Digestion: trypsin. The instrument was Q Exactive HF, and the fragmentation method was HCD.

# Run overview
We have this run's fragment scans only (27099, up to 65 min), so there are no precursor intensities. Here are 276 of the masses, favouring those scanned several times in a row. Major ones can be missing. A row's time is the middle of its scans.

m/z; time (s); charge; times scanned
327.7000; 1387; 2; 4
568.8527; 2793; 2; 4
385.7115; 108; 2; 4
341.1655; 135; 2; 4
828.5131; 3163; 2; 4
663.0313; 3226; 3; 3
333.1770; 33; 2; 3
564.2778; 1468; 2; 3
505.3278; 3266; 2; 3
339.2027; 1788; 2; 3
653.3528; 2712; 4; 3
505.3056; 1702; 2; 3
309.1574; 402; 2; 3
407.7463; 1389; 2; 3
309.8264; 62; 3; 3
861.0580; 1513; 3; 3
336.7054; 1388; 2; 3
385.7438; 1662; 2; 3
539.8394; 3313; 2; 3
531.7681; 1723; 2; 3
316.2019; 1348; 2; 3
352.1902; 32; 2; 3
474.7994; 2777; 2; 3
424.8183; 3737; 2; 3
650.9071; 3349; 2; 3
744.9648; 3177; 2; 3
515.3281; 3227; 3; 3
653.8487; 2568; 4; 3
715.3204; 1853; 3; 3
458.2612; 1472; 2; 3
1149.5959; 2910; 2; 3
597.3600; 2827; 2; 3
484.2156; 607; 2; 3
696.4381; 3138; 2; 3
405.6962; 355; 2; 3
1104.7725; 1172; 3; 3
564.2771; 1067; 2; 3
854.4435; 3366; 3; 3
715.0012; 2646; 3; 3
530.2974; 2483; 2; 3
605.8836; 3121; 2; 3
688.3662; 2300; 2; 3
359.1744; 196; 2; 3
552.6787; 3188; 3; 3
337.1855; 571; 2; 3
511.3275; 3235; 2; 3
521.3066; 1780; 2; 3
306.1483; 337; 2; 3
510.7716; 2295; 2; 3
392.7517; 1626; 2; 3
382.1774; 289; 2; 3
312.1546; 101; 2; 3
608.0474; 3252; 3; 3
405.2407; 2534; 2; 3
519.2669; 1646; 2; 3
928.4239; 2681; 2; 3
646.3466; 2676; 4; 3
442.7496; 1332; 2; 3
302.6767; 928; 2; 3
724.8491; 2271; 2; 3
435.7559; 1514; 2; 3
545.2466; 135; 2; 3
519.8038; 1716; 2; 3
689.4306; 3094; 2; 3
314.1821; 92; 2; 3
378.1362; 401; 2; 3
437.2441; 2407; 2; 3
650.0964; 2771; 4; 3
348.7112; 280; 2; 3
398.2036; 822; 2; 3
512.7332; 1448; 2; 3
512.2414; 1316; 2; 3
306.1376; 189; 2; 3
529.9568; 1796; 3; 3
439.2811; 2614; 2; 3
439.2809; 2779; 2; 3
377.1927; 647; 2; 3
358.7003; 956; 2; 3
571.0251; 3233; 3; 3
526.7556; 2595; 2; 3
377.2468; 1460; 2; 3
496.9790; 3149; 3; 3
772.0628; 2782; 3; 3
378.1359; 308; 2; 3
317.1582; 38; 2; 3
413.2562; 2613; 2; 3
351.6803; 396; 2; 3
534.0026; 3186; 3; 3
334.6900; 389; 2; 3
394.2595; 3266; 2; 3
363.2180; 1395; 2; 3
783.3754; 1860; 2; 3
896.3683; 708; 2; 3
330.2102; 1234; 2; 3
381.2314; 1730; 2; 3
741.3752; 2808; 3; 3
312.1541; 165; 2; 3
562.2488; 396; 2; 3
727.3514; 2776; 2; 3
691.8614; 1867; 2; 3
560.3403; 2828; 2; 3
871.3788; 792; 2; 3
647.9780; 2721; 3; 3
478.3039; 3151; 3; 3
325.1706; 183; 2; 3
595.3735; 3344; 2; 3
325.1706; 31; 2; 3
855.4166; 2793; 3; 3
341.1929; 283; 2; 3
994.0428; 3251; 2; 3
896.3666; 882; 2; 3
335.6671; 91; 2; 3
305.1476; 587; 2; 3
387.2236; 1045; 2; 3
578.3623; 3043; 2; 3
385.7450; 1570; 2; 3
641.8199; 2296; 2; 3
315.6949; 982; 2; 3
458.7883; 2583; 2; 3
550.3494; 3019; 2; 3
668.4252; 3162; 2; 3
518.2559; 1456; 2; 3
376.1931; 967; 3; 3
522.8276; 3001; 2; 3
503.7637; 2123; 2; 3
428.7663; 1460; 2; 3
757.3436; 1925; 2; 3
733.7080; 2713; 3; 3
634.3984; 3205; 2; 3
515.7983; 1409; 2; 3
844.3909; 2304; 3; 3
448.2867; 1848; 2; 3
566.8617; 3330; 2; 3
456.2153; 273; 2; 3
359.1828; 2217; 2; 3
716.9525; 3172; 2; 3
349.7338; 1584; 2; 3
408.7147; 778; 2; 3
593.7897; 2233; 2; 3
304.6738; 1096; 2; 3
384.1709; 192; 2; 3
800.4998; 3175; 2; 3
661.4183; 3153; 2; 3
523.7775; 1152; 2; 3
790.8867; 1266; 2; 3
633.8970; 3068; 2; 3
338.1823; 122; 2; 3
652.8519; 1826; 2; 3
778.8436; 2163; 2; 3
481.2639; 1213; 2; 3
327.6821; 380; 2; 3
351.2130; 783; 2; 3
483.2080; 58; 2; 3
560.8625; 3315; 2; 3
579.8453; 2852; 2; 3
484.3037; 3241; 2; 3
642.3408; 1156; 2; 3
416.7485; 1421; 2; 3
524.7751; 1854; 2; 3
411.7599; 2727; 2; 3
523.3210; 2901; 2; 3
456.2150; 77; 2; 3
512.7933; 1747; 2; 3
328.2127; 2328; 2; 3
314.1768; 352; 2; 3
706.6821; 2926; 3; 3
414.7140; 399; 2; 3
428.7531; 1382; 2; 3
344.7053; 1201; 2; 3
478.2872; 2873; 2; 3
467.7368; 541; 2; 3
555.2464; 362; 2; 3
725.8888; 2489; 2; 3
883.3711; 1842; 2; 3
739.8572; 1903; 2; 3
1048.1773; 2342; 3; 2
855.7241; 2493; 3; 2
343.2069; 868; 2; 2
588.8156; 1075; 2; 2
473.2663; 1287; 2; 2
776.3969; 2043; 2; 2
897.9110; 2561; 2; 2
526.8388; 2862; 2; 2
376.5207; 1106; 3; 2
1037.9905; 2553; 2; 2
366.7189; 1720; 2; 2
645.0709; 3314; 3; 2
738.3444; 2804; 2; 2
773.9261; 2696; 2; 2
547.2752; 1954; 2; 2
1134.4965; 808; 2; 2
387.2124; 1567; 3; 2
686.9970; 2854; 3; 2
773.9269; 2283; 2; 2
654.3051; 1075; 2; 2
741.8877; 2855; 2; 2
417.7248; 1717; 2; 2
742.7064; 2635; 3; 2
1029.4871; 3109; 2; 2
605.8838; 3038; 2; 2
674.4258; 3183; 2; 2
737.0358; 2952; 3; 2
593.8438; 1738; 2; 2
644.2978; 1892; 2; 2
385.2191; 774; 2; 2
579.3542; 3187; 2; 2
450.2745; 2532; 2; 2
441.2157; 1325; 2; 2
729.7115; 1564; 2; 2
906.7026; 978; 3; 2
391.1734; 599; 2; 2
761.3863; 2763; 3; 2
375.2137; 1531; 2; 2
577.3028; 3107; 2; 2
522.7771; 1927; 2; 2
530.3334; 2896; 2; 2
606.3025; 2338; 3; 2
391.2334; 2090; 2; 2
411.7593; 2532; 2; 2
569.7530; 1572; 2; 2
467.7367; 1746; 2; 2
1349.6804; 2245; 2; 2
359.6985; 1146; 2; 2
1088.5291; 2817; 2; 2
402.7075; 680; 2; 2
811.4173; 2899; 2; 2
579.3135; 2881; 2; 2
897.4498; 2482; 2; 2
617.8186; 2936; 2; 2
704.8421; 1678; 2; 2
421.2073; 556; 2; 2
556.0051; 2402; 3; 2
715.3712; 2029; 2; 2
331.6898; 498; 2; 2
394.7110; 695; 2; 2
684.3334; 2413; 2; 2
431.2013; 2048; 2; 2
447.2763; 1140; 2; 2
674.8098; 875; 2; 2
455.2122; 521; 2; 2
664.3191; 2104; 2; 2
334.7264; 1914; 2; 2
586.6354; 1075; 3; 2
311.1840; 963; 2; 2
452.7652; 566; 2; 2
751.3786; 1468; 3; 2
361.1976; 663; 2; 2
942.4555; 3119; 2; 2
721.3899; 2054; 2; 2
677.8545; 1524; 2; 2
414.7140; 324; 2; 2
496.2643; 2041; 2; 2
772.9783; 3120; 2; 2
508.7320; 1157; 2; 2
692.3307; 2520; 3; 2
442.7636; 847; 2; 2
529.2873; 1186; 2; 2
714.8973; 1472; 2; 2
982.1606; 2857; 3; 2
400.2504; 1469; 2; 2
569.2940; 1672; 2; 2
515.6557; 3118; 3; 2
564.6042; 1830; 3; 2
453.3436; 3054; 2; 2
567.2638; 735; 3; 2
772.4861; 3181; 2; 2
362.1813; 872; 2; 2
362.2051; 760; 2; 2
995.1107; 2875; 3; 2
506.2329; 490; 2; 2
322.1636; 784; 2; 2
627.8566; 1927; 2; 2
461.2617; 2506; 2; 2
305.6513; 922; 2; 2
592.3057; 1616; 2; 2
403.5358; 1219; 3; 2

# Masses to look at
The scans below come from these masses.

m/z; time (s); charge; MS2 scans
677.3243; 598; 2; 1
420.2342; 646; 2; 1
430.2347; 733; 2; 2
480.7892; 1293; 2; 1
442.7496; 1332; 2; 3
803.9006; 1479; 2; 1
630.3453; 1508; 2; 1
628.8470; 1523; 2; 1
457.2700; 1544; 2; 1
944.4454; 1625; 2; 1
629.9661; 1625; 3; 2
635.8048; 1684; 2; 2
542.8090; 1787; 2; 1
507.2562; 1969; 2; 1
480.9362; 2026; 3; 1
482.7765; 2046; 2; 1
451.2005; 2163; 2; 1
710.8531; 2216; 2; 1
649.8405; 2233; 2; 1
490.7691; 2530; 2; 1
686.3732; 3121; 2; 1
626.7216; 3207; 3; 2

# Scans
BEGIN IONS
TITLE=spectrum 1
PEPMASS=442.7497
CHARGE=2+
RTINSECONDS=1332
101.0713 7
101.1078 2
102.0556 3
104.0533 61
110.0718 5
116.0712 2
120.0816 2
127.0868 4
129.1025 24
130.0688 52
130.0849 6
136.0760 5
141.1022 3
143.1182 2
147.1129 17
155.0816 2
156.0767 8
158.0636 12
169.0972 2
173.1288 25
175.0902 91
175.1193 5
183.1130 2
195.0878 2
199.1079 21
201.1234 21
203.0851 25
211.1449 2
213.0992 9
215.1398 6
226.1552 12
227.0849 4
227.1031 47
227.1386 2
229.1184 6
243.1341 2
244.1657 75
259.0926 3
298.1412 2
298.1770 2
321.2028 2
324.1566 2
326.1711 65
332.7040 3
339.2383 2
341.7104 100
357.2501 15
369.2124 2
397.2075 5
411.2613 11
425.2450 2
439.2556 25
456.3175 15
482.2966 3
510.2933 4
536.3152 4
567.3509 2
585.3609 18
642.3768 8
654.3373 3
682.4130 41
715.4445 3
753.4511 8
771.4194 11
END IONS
Best candidate: MAPEVLPK
ID confidence: 99%
Other possibilities: none close
Peak labels: 147.11 y1 +K, 244.17 y2 +P, 357.25 y3 +L, 456.32 y4 +V, 585.36 y5 +E, 682.41 y6 +P, 341.71 y6++, 753.45 y7 +A, 203.09 b2 +MA, 129.10 y1-H2O, 130.08 y1-NH3, 226.16 y2-H2O, 227.14 y2-NH3, 339.24 y3-H2O, 567.35 y5-H2O, 332.70 y6-H2O++, 175.09 a2, 141.10 internal AP-CO, 169.10 internal AP, 199.11 internal PE-CO, 201.12 internal EV-CO, 211.14 internal LP, 227.10 internal PE, 229.12 internal EV, 298.14 internal APE, 326.17 internal PEV, 397.21 internal APEV, 439.26 internal PEVL, 101.11 imm(K), 102.06 imm(E), 104.05 imm(M)

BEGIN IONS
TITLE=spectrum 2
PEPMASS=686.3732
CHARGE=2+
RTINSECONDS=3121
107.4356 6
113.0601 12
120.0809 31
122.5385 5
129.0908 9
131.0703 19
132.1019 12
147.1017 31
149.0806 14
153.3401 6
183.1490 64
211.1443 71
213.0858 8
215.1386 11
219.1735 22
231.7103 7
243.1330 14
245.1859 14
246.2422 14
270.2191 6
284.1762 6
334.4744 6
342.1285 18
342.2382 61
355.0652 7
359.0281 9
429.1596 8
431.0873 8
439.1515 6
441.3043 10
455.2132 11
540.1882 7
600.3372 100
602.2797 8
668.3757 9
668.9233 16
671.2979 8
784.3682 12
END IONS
Best candidate: LESPDEIFVPLL
ID confidence: 99%
Other possibilities: none close
Peak labels: 132.10 y1 +L, 245.19 y2 +L, 342.24 y3 +P, 441.30 y4 +V, 243.13 b2 +LE, 671.30 b6, 784.37 b7 +I, 215.14 a2, 342.13 internal PDE, 429.16 internal ESPD, 455.21 internal PDEI, 602.28 internal PDEIF, 120.08 imm(F)

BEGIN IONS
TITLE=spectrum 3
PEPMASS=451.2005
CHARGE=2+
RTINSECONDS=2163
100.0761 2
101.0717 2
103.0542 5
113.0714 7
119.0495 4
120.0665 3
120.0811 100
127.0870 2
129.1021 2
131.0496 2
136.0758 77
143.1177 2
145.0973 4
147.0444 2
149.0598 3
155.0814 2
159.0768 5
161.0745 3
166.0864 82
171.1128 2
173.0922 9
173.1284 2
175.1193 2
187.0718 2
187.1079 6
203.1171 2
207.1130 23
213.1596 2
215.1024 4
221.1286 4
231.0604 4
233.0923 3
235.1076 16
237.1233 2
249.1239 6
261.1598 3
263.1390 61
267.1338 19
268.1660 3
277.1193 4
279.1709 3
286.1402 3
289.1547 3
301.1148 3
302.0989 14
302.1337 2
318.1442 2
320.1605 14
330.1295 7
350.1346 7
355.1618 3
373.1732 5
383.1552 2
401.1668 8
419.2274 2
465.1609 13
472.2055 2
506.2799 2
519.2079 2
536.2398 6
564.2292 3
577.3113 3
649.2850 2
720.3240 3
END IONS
Best candidate: YADDVATF
ID confidence: 99%
Other possibilities: none close
Peak labels: 166.09 y1 +F, 267.13 y2 +T, 235.11 b2 +YA, 350.13 b3 +D, 465.16 b4 +D, 564.23 b5 +V, 249.12 y2-H2O, 320.16 y3-H2O, 419.23 y4-H2O, 649.29 y6-H2O, 720.32 y7-H2O, 207.11 a2, 143.12 internal VA-CO, 145.10 internal AT-CO, 155.08 internal AT-H2O, 159.08 internal AD-CO, 171.11 internal VA, 173.09 internal AT, 187.07 internal AD, 187.11 internal DV-CO, 215.10 internal DV, 231.06 internal DD, 286.14 internal DVA, 302.10 internal ADD, 330.13 internal DDV, 401.17 internal ADDV, 120.08 imm(F), 136.08 imm(Y)

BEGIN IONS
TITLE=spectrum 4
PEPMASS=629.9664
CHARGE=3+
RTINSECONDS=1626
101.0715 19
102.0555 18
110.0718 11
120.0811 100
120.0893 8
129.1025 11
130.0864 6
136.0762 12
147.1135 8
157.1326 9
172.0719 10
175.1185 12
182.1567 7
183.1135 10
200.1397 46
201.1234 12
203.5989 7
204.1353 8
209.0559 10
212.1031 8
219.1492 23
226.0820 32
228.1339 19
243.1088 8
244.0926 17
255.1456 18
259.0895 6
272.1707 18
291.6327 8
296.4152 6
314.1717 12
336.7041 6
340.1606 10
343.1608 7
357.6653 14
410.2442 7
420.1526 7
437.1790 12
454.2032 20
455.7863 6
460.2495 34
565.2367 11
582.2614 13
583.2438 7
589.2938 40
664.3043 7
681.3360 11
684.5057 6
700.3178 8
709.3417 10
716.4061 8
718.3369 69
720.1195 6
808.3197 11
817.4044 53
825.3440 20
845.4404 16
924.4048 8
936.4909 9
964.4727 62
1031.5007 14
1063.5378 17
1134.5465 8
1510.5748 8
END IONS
Best candidate: ENPNQNQVFVEESTPR
ID confidence: 99%
Other possibilities: none close
Peak labels: 175.12 y1 +R, 272.17 y2 +P, 460.25 y4 +ST, 589.29 y5 +E, 718.34 y6 +E, 817.40 y7 +V, 964.47 y8 +F, 1063.54 y9 +V, 244.09 b2 +EN, 583.24 b5 +PNQ, 825.34 b7 +NQ, 924.40 b8 +V, 255.15 y2-NH3, 700.32 y6-H2O, 226.08 b2-H2O, 437.18 b4-H2O, 565.24 b5-H2O, 808.32 b7-NH3, 102.06 a1, 200.14 internal QV-CO, 212.10 internal NP, 228.13 internal QV, 243.11 internal NQ, 259.09 internal EE, 340.16 internal PNQ, 454.20 internal NPNQ, 582.26 internal PNQNQ, 101.07 imm(Q), 120.08 imm(F)

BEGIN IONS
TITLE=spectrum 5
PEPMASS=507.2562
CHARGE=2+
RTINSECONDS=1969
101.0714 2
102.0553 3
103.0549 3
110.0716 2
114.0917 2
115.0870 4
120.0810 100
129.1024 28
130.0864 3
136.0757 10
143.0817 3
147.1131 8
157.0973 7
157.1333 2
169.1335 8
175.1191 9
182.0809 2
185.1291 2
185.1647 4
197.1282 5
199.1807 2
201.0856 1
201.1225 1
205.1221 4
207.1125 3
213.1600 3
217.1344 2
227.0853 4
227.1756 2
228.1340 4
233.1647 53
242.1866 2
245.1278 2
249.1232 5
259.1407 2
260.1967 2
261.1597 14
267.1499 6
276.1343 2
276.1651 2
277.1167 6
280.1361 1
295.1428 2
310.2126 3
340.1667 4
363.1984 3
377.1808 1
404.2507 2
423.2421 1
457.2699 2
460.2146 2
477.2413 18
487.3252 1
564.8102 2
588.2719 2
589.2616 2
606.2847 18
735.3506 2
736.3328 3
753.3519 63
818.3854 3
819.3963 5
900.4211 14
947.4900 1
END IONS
Best candidate: LFFENSTR
ID confidence: 99%
Other possibilities: none close
Peak labels: 175.12 y1 +R, 276.17 y2 +T, 363.20 y3 +S, 477.24 y4 +N, 606.28 y5 +E, 753.35 y6 +F, 377.18 y6++, 900.42 y7 +F, 261.16 b2 +LF, 259.14 y2-NH3, 460.21 y4-NH3, 588.27 y5-H2O, 589.26 y5-NH3, 736.33 y6-NH3, 233.16 a2, 249.12 internal FE-CO, 267.15 internal FF-CO, 277.12 internal FE, 295.14 internal FF, 102.06 imm(E), 120.08 imm(F)

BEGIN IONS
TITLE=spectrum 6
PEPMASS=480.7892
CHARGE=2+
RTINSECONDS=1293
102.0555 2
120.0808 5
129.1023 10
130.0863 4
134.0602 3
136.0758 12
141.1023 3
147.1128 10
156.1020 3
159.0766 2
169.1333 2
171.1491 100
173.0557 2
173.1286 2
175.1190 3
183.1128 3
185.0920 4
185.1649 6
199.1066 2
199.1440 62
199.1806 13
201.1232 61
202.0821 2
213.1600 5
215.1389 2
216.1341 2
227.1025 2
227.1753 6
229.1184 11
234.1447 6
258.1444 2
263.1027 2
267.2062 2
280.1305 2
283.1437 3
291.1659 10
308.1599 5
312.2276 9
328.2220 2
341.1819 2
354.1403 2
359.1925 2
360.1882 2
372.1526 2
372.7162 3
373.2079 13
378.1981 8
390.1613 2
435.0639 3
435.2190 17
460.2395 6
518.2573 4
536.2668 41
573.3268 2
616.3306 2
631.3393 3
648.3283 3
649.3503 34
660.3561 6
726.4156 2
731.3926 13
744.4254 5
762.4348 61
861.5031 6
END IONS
Best candidate: VVLLTGSGSK
ID confidence: 99%
Other possibilities: none close
Peak labels: 147.11 y1 +K, 234.14 y2 +S, 291.17 y3 +G, 378.20 y4 +S, 435.22 y5 +G, 536.27 y6 +T, 649.35 y7 +L, 762.43 y8 +L, 861.50 y9 +V, 199.14 b2 +VV, 312.23 b3 +L, 129.10 y1-H2O, 130.09 y1-NH3, 216.13 y2-H2O, 360.19 y4-H2O, 518.26 y6-H2O, 631.34 y7-H2O, 744.43 y8-H2O, 372.72 y8-H2O++, 373.21 y8-NH3++, 171.15 a2, 159.08 internal TG, 185.16 internal VL-CO, 199.18 internal LL-CO, 202.08 internal GSG, 213.16 internal VL, 215.14 internal LT, 227.18 internal LL, 328.22 internal LLT, 359.19 internal LTGS
Probably mixed in: DIASISPEK, charge 2, m/z 480.26; its peaks: 229.12 b2, 460.24 y4, 573.33 y5, 660.36 y6, 731.39 y7

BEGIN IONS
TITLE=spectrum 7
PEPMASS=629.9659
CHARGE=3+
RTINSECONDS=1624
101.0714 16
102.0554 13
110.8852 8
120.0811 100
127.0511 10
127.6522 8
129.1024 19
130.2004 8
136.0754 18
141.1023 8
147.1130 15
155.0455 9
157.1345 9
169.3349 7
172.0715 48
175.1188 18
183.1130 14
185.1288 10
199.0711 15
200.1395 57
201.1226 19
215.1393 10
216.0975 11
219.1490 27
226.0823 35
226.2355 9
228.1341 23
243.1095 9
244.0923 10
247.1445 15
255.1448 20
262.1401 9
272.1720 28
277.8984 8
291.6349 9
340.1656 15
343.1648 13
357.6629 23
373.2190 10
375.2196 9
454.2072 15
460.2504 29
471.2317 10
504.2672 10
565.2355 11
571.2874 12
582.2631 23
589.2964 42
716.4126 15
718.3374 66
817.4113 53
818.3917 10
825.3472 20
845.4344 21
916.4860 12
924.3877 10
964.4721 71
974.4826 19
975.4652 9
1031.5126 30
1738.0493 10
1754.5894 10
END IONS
Same precursor as scan 4 and at about the same time. Shared peaks include scan 4's b7, y1, y2, y4, y5, y6, y7 and y8.
Best candidate: ENPNQNQVFVEESTPR
ID confidence: 99%
Other possibilities: none close
Peak labels: 175.12 y1 +R, 272.17 y2 +P, 373.22 y3 +T, 460.25 y4 +S, 589.30 y5 +E, 718.34 y6 +E, 817.41 y7 +V, 964.47 y8 +F, 244.09 b2 +EN, 825.35 b7, 255.14 y2-NH3, 571.29 y5-H2O, 226.08 b2-H2O, 565.24 b5-H2O, 102.06 a1, 216.10 a2, 200.14 internal QV-CO, 219.15 internal VF-CO, 228.13 internal QV, 243.11 internal NQ, 247.14 internal VF, 454.21 internal NPNQ, 582.26 internal PNQNQ, 101.07 imm(Q), 120.08 imm(F)

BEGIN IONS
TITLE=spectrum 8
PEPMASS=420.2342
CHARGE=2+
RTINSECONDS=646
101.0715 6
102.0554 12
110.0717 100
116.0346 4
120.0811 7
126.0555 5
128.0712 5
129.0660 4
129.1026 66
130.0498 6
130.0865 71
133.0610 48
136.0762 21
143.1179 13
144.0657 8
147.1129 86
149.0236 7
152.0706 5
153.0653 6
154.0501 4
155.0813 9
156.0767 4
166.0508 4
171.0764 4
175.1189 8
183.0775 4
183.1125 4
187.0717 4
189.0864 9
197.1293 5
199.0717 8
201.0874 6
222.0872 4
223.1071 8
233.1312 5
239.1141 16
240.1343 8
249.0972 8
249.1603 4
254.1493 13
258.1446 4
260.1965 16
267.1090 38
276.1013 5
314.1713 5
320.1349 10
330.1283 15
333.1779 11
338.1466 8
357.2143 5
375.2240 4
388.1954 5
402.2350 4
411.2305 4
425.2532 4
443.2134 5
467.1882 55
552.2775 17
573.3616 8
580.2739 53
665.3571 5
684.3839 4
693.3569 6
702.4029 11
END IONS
Best candidate: HEAELIK
ID confidence: 99%
Other possibilities: none close
Peak labels: 147.11 y1 +K, 260.20 y2 +I, 573.36 y5 +AEL, 702.40 y6 +E, 267.11 b2 +HE, 338.15 b3 +A, 467.19 b4 +E, 580.27 b5 +L, 693.36 b6 +I, 129.10 y1-H2O, 130.09 y1-NH3, 249.10 b2-H2O, 320.13 b3-H2O, 239.11 a2, 552.28 a5, 411.23 p-H2O++, 183.08 internal EA-H2O, 201.09 internal EA, 314.17 internal AEL, 330.13 internal EAE, 443.21 internal EAEL, 102.06 imm(E), 110.07 imm(H)

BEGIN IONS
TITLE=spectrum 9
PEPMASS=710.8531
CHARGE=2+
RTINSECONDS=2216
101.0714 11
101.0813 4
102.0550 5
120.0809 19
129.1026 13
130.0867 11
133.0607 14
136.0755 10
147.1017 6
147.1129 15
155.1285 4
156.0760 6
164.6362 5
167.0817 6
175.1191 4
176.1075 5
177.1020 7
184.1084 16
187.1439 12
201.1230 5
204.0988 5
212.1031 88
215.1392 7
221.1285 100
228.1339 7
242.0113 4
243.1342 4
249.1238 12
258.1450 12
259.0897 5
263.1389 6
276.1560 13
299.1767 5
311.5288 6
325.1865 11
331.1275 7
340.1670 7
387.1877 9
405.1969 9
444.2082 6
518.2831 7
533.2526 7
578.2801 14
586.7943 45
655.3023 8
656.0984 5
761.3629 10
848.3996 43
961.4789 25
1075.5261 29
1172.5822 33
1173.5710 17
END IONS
Best candidate: TFPNISNEIEEK
ID confidence: 99%
Other possibilities: none close
Peak labels: 147.11 y1 +K, 276.16 y2 +E, 405.20 y3 +E, 518.28 y4 +I, 761.36 y6 +NE, 848.40 y7 +S, 961.48 y8 +I, 1075.53 y9 +N, 1172.58 y10 +P, 586.79 y10++, 249.12 b2 +TF, 129.10 y1-H2O, 130.09 y1-NH3, 258.15 y2-H2O, 387.19 y3-H2O, 578.28 y10-NH3++, 221.13 a2, 184.11 internal PN-CO, 201.12 internal IS, 212.10 internal PN, 215.14 internal EI-CO, 228.13 internal NI, 243.13 internal EI, 325.19 internal PNI, 331.13 internal SNE, 444.21 internal ISNE, 655.30 internal PNISNE, 102.06 imm(E), 120.08 imm(F)

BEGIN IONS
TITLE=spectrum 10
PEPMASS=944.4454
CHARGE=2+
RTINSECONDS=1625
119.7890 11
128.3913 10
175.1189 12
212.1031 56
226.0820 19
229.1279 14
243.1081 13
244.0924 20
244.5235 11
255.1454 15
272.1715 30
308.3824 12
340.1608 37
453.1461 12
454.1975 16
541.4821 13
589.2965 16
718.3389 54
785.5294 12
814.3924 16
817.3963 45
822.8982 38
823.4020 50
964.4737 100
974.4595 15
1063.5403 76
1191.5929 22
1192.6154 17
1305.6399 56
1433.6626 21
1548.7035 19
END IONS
The same neutral mass as scan 7, at another charge and at about the same time. Shared peaks include scan 7's b2, y1, y2, y5, y6, y7 and y8.
Best candidate: ENPNQNQVFVEESTPR
ID confidence: 99%
Other possibilities: none close
Peak labels: 175.12 y1 +R, 272.17 y2 +P, 589.30 y5 +EST, 718.34 y6 +E, 817.40 y7 +V, 964.47 y8 +F, 1063.54 y9 +V, 1191.59 y10 +Q, 1305.64 y11 +N, 822.90 y14++ +PNQ, 244.09 b2 +EN, 255.15 y2-NH3, 814.39 y14-NH3++, 226.08 b2-H2O, 212.10 internal NP, 243.11 internal NQ, 340.16 internal PNQ, 823.40 y14++ 13C

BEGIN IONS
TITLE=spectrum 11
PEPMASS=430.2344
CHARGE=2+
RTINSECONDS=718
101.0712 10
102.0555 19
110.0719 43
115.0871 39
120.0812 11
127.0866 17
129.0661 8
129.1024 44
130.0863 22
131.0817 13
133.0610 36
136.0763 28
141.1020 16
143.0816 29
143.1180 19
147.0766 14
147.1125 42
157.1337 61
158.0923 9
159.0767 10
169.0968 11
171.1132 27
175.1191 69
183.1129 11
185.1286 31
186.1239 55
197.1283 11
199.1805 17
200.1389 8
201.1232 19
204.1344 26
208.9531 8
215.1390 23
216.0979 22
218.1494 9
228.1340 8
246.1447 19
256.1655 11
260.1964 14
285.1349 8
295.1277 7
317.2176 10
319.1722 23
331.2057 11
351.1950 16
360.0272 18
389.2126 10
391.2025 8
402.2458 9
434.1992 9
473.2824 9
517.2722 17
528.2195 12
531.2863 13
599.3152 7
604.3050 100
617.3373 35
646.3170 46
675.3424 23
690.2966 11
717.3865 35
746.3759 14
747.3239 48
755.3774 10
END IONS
Best candidate: unassigned
Seems to contain ions of: AIAAVDSGR, charge 2, m/z 430.23; its peaks: 175.12 y1, 185.13 b2, 256.17 b3, 319.17 y3, 434.20 y4, 604.31 y6, 675.34 y7

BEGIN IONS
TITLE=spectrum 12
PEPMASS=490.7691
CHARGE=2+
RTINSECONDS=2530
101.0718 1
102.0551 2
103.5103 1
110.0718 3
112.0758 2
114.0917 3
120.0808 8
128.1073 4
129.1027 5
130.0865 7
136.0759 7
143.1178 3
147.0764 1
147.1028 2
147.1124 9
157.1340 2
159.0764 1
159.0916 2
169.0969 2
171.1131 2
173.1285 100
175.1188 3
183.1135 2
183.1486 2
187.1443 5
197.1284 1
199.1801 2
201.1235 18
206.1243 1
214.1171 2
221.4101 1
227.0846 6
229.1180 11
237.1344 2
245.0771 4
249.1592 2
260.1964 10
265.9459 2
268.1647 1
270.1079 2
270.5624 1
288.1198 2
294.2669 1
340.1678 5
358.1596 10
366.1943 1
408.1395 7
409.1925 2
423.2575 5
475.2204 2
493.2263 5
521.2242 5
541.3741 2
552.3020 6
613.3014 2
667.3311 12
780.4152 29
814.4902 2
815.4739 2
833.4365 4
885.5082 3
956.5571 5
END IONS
Best candidate: SIIDEYLK
ID confidence: 99%
Other possibilities: none close
Peak labels: 147.11 y1 +K, 260.20 y2 +L, 423.26 y3 +Y, 552.30 y4 +E, 667.33 y5 +D, 780.42 y6 +I, 201.12 b2 +SI, 129.10 y1-H2O, 130.09 y1-NH3, 183.11 b2-H2O, 173.13 a2, 229.12 internal ID, 245.08 internal DE, 358.16 internal IDE, 408.14 internal DEY, 521.22 internal IDEY, 102.06 imm(E), 136.08 imm(Y)

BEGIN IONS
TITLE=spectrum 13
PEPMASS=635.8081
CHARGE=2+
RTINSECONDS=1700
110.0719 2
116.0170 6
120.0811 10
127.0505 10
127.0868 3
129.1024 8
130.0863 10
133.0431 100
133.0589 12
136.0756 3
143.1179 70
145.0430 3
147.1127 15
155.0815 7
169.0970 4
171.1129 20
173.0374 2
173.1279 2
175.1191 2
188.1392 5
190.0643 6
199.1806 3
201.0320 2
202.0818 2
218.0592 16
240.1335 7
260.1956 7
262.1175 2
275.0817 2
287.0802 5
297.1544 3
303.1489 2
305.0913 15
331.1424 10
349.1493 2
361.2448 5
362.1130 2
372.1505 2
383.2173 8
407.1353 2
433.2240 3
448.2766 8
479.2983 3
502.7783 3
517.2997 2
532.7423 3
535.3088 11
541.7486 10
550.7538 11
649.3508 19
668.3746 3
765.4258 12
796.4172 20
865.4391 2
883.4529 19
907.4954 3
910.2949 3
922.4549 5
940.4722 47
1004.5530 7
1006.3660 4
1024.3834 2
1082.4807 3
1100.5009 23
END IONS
Best candidate: GLC(+57.02)GSFNSSTLK
ID confidence: 99%
Other possibilities: none close
Peak labels: 147.11 y1 +K, 260.20 y2 +L, 361.24 y3 +T, 448.28 y4 +S, 535.31 y5 +S, 649.35 y6 +N, 796.42 y7 +F, 883.45 y8 +S, 940.47 y9 +G, 1100.50 y10 +C(+57.02), 550.75 y10++, 171.11 b2 +GL, 331.14 b3 +C(+57.02), 129.10 y1-H2O, 130.09 y1-NH3, 517.30 y5-H2O, 865.44 y8-H2O, 433.22 y8-H2O++, 922.45 y9-H2O, 1082.48 y10-H2O, 541.75 y10-H2O++, 143.12 a2, 303.15 a3, 190.06 internal C(+57.02)G-CO, 202.08 internal NS, 218.06 internal C(+57.02)G, 262.12 internal FN, 287.08 internal C(+57.02)GS-H2O, 305.09 internal C(+57.02)GS, 349.15 internal SFN, 120.08 imm(F), 133.04 imm(C(cam))

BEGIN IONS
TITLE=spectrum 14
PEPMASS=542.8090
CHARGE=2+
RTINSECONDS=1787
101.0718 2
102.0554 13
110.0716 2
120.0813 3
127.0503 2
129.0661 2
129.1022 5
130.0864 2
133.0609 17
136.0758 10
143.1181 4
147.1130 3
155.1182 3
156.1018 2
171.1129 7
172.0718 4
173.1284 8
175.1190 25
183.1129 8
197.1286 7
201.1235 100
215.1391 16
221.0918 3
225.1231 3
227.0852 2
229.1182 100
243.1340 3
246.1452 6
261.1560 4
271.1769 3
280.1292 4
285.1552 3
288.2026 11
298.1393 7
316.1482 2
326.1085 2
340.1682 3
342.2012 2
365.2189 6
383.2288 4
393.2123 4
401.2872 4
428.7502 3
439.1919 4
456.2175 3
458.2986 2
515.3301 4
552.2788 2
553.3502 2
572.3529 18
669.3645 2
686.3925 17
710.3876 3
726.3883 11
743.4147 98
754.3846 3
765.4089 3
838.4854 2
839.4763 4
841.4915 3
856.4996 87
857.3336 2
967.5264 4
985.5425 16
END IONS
Best candidate: VEIGNGNILR
ID confidence: 99%
Other possibilities: none close
Peak labels: 175.12 y1 +R, 288.20 y2 +L, 401.29 y3 +I, 515.33 y4 +N, 572.35 y5 +G, 686.39 y6 +N, 743.41 y7 +G, 856.50 y8 +I, 428.75 y8++, 985.54 y9 +E, 229.12 b2 +VE, 342.20 b3 +I, 271.18 y2-NH3, 669.36 y6-NH3, 726.39 y7-NH3, 839.48 y8-NH3, 967.53 y9-H2O, 552.28 b6-H2O, 201.12 a2, 143.12 internal IG-CO, 171.11 internal IG, 172.07 internal GN, 215.14 internal EI-CO, 225.12 internal EI-H2O, 243.13 internal EI, 285.16 internal IGN, 102.06 imm(E)

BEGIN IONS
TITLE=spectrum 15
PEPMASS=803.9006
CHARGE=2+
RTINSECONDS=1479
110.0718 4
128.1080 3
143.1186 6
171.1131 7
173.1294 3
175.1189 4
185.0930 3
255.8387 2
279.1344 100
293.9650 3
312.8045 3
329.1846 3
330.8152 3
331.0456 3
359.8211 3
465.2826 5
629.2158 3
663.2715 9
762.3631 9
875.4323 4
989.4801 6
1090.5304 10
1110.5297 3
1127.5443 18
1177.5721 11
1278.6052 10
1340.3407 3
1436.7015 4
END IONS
Best candidate: VAGTTSTNLSLEEER
ID confidence: 99%
Other possibilities: none close
Peak labels: 175.12 y1 +R, 762.36 y6, 875.43 y7 +L, 989.48 y8 +N, 1090.53 y9 +T, 1177.57 y10 +S, 1278.61 y11 +T, 1436.70 y13 +GT, 171.11 b2 +VA, 329.18 b4 +GT, 143.12 a2

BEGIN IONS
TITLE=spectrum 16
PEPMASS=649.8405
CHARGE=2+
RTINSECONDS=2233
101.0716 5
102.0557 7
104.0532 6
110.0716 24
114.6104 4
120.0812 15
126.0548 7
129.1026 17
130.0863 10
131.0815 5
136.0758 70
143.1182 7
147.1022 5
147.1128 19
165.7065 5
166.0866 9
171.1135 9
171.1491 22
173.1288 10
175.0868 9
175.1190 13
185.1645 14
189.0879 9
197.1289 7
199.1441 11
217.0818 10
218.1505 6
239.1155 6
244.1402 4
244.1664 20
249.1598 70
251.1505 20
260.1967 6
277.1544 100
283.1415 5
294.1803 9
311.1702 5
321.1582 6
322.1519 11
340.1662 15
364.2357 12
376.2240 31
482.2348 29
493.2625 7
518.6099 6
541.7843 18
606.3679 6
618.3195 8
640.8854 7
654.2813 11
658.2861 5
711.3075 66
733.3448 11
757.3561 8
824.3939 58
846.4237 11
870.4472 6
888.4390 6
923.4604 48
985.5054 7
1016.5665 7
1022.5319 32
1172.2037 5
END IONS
Best candidate: YLVVIGGDGSYR
ID confidence: 99%
Other possibilities: none close
Peak labels: 175.12 y1 +R, 482.23 y4 +GSY, 654.28 y6 +GD, 711.31 y7 +G, 824.39 y8 +I, 923.46 y9 +V, 1022.53 y10 +V, 277.15 b2 +YL, 376.22 b3 +V, 321.16 y2-NH3, 249.16 a2, 143.12 internal IG-CO, 171.11 internal IG, 171.15 internal VV-CO, 199.14 internal VV, 136.08 imm(Y)

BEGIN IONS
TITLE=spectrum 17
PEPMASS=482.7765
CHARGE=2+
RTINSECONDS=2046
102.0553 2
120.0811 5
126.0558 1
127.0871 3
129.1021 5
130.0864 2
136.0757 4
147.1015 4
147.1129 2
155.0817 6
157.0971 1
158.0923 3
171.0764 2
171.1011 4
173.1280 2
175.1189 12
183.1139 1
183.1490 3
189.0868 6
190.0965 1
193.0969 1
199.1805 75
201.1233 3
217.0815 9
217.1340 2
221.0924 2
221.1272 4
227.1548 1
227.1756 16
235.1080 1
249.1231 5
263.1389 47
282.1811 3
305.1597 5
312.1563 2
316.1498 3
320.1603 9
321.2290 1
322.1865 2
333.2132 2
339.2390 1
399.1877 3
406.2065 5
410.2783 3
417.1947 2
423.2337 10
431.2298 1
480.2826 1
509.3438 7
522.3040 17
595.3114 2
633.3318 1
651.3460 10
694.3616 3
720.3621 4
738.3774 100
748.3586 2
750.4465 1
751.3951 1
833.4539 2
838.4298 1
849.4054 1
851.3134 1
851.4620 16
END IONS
Best candidate: LLSEVTFR
ID confidence: 99%
Other possibilities: none close
Peak labels: 175.12 y1 +R, 322.19 y2 +F, 423.23 y3 +T, 522.30 y4 +V, 651.35 y5 +E, 738.38 y6 +S, 851.46 y7 +L, 227.18 b2 +LL, 158.09 y1-NH3, 305.16 y2-NH3, 406.21 y3-NH3, 633.33 y5-H2O, 720.36 y6-H2O, 833.45 y7-H2O, 199.18 a2, 173.13 internal LS-CO, 183.11 internal LS-H2O, 189.09 internal SE-CO, 201.12 internal LS, 217.08 internal SE, 221.13 internal TF-CO, 249.12 internal TF, 316.15 internal SEV, 417.19 internal SEVT, 102.06 imm(E), 120.08 imm(F)
Probably mixed in: KPIAVPSGVDFSVK, charge 3, m/z 481.95; its peaks: 147.11 y1, 333.21 y3, 339.24 b3, 410.28 b4, 480.28 y4, 509.34 b5, 595.31 y5, 750.45 b8, 751.40 y7, 838.43 y8

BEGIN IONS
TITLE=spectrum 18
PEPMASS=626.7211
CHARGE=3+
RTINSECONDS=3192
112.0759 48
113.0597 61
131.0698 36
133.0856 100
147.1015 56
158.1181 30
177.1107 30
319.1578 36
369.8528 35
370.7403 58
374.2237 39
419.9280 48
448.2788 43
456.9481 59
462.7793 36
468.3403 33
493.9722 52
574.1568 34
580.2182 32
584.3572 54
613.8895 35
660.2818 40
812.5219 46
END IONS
Best candidate: not identified

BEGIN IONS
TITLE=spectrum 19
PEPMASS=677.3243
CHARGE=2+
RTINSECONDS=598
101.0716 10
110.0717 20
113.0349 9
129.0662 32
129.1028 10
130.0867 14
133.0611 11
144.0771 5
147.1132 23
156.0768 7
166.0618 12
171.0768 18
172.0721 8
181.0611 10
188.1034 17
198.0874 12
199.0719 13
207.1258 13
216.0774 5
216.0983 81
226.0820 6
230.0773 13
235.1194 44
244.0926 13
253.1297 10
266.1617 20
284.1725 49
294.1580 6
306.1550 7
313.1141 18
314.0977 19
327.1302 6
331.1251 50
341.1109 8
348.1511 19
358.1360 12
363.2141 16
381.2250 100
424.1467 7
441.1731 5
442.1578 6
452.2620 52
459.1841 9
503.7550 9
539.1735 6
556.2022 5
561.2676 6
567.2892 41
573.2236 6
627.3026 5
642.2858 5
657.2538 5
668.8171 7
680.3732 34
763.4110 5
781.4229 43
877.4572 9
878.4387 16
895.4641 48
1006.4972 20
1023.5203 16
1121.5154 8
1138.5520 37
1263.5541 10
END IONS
Best candidate: TNDQNTLDAPHK
ID confidence: 99%
Other possibilities: none close
Peak labels: 147.11 y1 +K, 284.17 y2 +H, 381.23 y3 +P, 452.26 y4 +A, 567.29 y5 +D, 680.37 y6 +L, 781.42 y7 +T, 895.46 y8 +N, 1023.52 y9 +Q, 1138.55 y10 +D, 216.10 b2 +TN, 331.13 b3 +D, 459.18 b4 +Q, 573.22 b5 +N, 129.10 y1-H2O, 130.09 y1-NH3, 266.16 y2-H2O, 363.21 y3-H2O, 763.41 y7-H2O, 877.46 y8-H2O, 878.44 y8-NH3, 1006.50 y9-NH3, 503.76 y9-NH3++, 1121.52 y10-NH3, 561.27 y10-NH3++, 198.09 b2-H2O, 199.07 b2-NH3, 313.11 b3-H2O, 314.10 b3-NH3, 441.17 b4-H2O, 442.16 b4-NH3, 556.20 b5-NH3, 657.25 b6-NH3, 188.10 a2, 668.82 p-NH3++, 207.13 internal PH-CO, 230.08 internal ND, 235.12 internal PH, 244.09 internal DQ, 306.16 internal APH, 358.14 internal NDQ, 101.07 imm(Q), 110.07 imm(H)

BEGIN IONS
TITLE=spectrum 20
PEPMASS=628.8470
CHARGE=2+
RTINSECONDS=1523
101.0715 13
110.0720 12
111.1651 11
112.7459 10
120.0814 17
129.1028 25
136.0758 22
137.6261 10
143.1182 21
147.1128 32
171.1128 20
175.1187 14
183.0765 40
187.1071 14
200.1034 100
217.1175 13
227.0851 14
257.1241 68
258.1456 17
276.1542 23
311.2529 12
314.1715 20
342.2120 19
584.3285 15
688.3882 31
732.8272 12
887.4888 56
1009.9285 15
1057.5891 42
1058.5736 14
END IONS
Best candidate: AQGIAQGELIEK
ID confidence: 99%
Other possibilities: none close
Peak labels: 147.11 y1 +K, 276.15 y2 +E, 688.39 y6, 887.49 y8 +AQ, 1057.59 y10 +GI, 200.10 b2 +AQ, 257.12 b3 +G, 129.10 y1-H2O, 258.15 y2-H2O, 584.33 y11-H2O++, 183.08 b2-NH3, 143.12 internal GI-CO, 171.11 internal GI, 101.07 imm(Q)

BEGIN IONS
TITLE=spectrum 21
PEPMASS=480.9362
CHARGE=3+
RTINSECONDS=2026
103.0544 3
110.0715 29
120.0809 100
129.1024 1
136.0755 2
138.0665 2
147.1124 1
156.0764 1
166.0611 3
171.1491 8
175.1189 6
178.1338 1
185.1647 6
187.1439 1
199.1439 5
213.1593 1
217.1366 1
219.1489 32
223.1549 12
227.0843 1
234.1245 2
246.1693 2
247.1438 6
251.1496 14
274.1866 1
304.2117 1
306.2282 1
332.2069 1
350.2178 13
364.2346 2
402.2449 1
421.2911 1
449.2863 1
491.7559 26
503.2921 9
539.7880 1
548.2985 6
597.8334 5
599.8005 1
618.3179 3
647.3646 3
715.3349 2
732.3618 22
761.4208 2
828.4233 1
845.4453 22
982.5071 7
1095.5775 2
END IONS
Best candidate: FVVLHINDTQVR
ID confidence: 99%
Other possibilities: none close
Peak labels: 175.12 y1 +R, 274.19 y2 +V, 402.24 y3 +Q, 503.29 y4 +T, 618.32 y5 +D, 732.36 y6 +N, 845.45 y7 +I, 982.51 y8 +H, 491.76 y8++, 1095.58 y9 +L, 548.30 y9++, 597.83 y10++ +V, 647.36 y11++ +V, 247.14 b2 +FV, 715.33 y6-NH3, 828.42 y7-NH3, 539.79 y9-NH3++, 219.15 a2, 171.15 internal VV-CO, 185.16 internal VL-CO, 199.14 internal VV, 213.16 internal VL, 223.15 internal LH-CO, 251.15 internal LH, 350.22 internal VLH, 364.23 internal LHI, 449.29 internal VVLH, 110.07 imm(H), 120.08 imm(F)

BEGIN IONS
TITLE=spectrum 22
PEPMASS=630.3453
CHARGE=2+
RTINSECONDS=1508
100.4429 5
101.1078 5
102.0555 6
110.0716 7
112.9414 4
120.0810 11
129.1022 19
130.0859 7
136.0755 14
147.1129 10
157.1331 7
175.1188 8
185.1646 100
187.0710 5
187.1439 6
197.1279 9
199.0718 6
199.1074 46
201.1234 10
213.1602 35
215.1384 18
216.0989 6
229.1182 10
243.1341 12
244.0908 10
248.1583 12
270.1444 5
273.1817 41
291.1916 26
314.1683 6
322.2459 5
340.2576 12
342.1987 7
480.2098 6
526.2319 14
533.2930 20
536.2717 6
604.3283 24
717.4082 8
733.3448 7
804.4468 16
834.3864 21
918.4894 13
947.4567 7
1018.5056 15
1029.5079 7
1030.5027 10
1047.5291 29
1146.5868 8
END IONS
Best candidate: IVENSLAGEVTK
ID confidence: 99%
Other possibilities: none close
Peak labels: 147.11 y1 +K, 248.16 y2 +T, 533.29 y5 +GEV, 604.33 y6 +A, 717.41 y7 +L, 804.45 y8 +S, 918.49 y9 +N, 1047.53 y10 +E, 1146.59 y11 +V, 213.16 b2 +IV, 342.20 b3 +E, 129.10 y1-H2O, 130.09 y1-NH3, 1029.51 y10-H2O, 1030.50 y10-NH3, 185.16 a2, 187.07 internal GE, 201.12 internal SL, 216.10 internal EN-CO, 229.12 internal VE, 244.09 internal EN, 101.11 imm(K), 102.06 imm(E)

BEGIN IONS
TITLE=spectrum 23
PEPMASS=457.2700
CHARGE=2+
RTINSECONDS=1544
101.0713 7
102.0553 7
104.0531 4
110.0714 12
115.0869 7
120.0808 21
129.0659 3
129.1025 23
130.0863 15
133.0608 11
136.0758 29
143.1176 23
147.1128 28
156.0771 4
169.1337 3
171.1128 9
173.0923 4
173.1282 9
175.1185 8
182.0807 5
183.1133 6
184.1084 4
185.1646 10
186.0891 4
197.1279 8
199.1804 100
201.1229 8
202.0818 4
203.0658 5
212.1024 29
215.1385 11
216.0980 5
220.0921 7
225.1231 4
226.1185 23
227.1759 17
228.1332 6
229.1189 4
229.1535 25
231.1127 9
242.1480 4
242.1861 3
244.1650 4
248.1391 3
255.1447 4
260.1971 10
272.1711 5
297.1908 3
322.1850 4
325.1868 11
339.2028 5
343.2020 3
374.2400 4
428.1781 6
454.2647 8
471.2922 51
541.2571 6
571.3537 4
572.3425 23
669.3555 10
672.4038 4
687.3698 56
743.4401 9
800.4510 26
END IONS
Best candidate: ILDTPNLK
ID confidence: 99%
Other possibilities: none close
Peak labels: 147.11 y1 +K, 260.20 y2 +L, 374.24 y3 +N, 471.29 y4 +P, 572.34 y5 +T, 687.37 y6 +D, 800.45 y7 +L, 227.18 b2 +IL, 129.10 y1-H2O, 130.09 y1-NH3, 242.19 y2-H2O, 454.26 y4-NH3, 669.36 y6-H2O, 199.18 a2, 184.11 internal PN-CO, 201.12 internal LD-CO, 212.10 internal PN, 228.13 internal NL, 229.12 internal LD, 325.19 internal PNL, 428.18 internal DTPN

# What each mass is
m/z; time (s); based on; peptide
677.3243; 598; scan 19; TNDQNTLDAPHK
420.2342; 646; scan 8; HEAELIK
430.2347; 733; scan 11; unassigned
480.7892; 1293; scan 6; VVLLTGSGSK
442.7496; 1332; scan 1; MAPEVLPK
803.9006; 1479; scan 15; VAGTTSTNLSLEEER
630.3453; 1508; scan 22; IVENSLAGEVTK
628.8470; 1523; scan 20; AQGIAQGELIEK
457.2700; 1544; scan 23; ILDTPNLK
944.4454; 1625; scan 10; ENPNQNQVFVEESTPR
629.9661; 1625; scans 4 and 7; ENPNQNQVFVEESTPR
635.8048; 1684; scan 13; GLC(+57.02)GSFNSSTLK
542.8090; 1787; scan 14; VEIGNGNILR
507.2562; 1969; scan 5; LFFENSTR
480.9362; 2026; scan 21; FVVLHINDTQVR
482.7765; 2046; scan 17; LLSEVTFR
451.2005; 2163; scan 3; YADDVATF
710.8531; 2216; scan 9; TFPNISNEIEEK
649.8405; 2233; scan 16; YLVVIGGDGSYR
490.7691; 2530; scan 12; SIIDEYLK
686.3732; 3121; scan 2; LESPDEIFVPLL
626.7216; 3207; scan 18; unassigned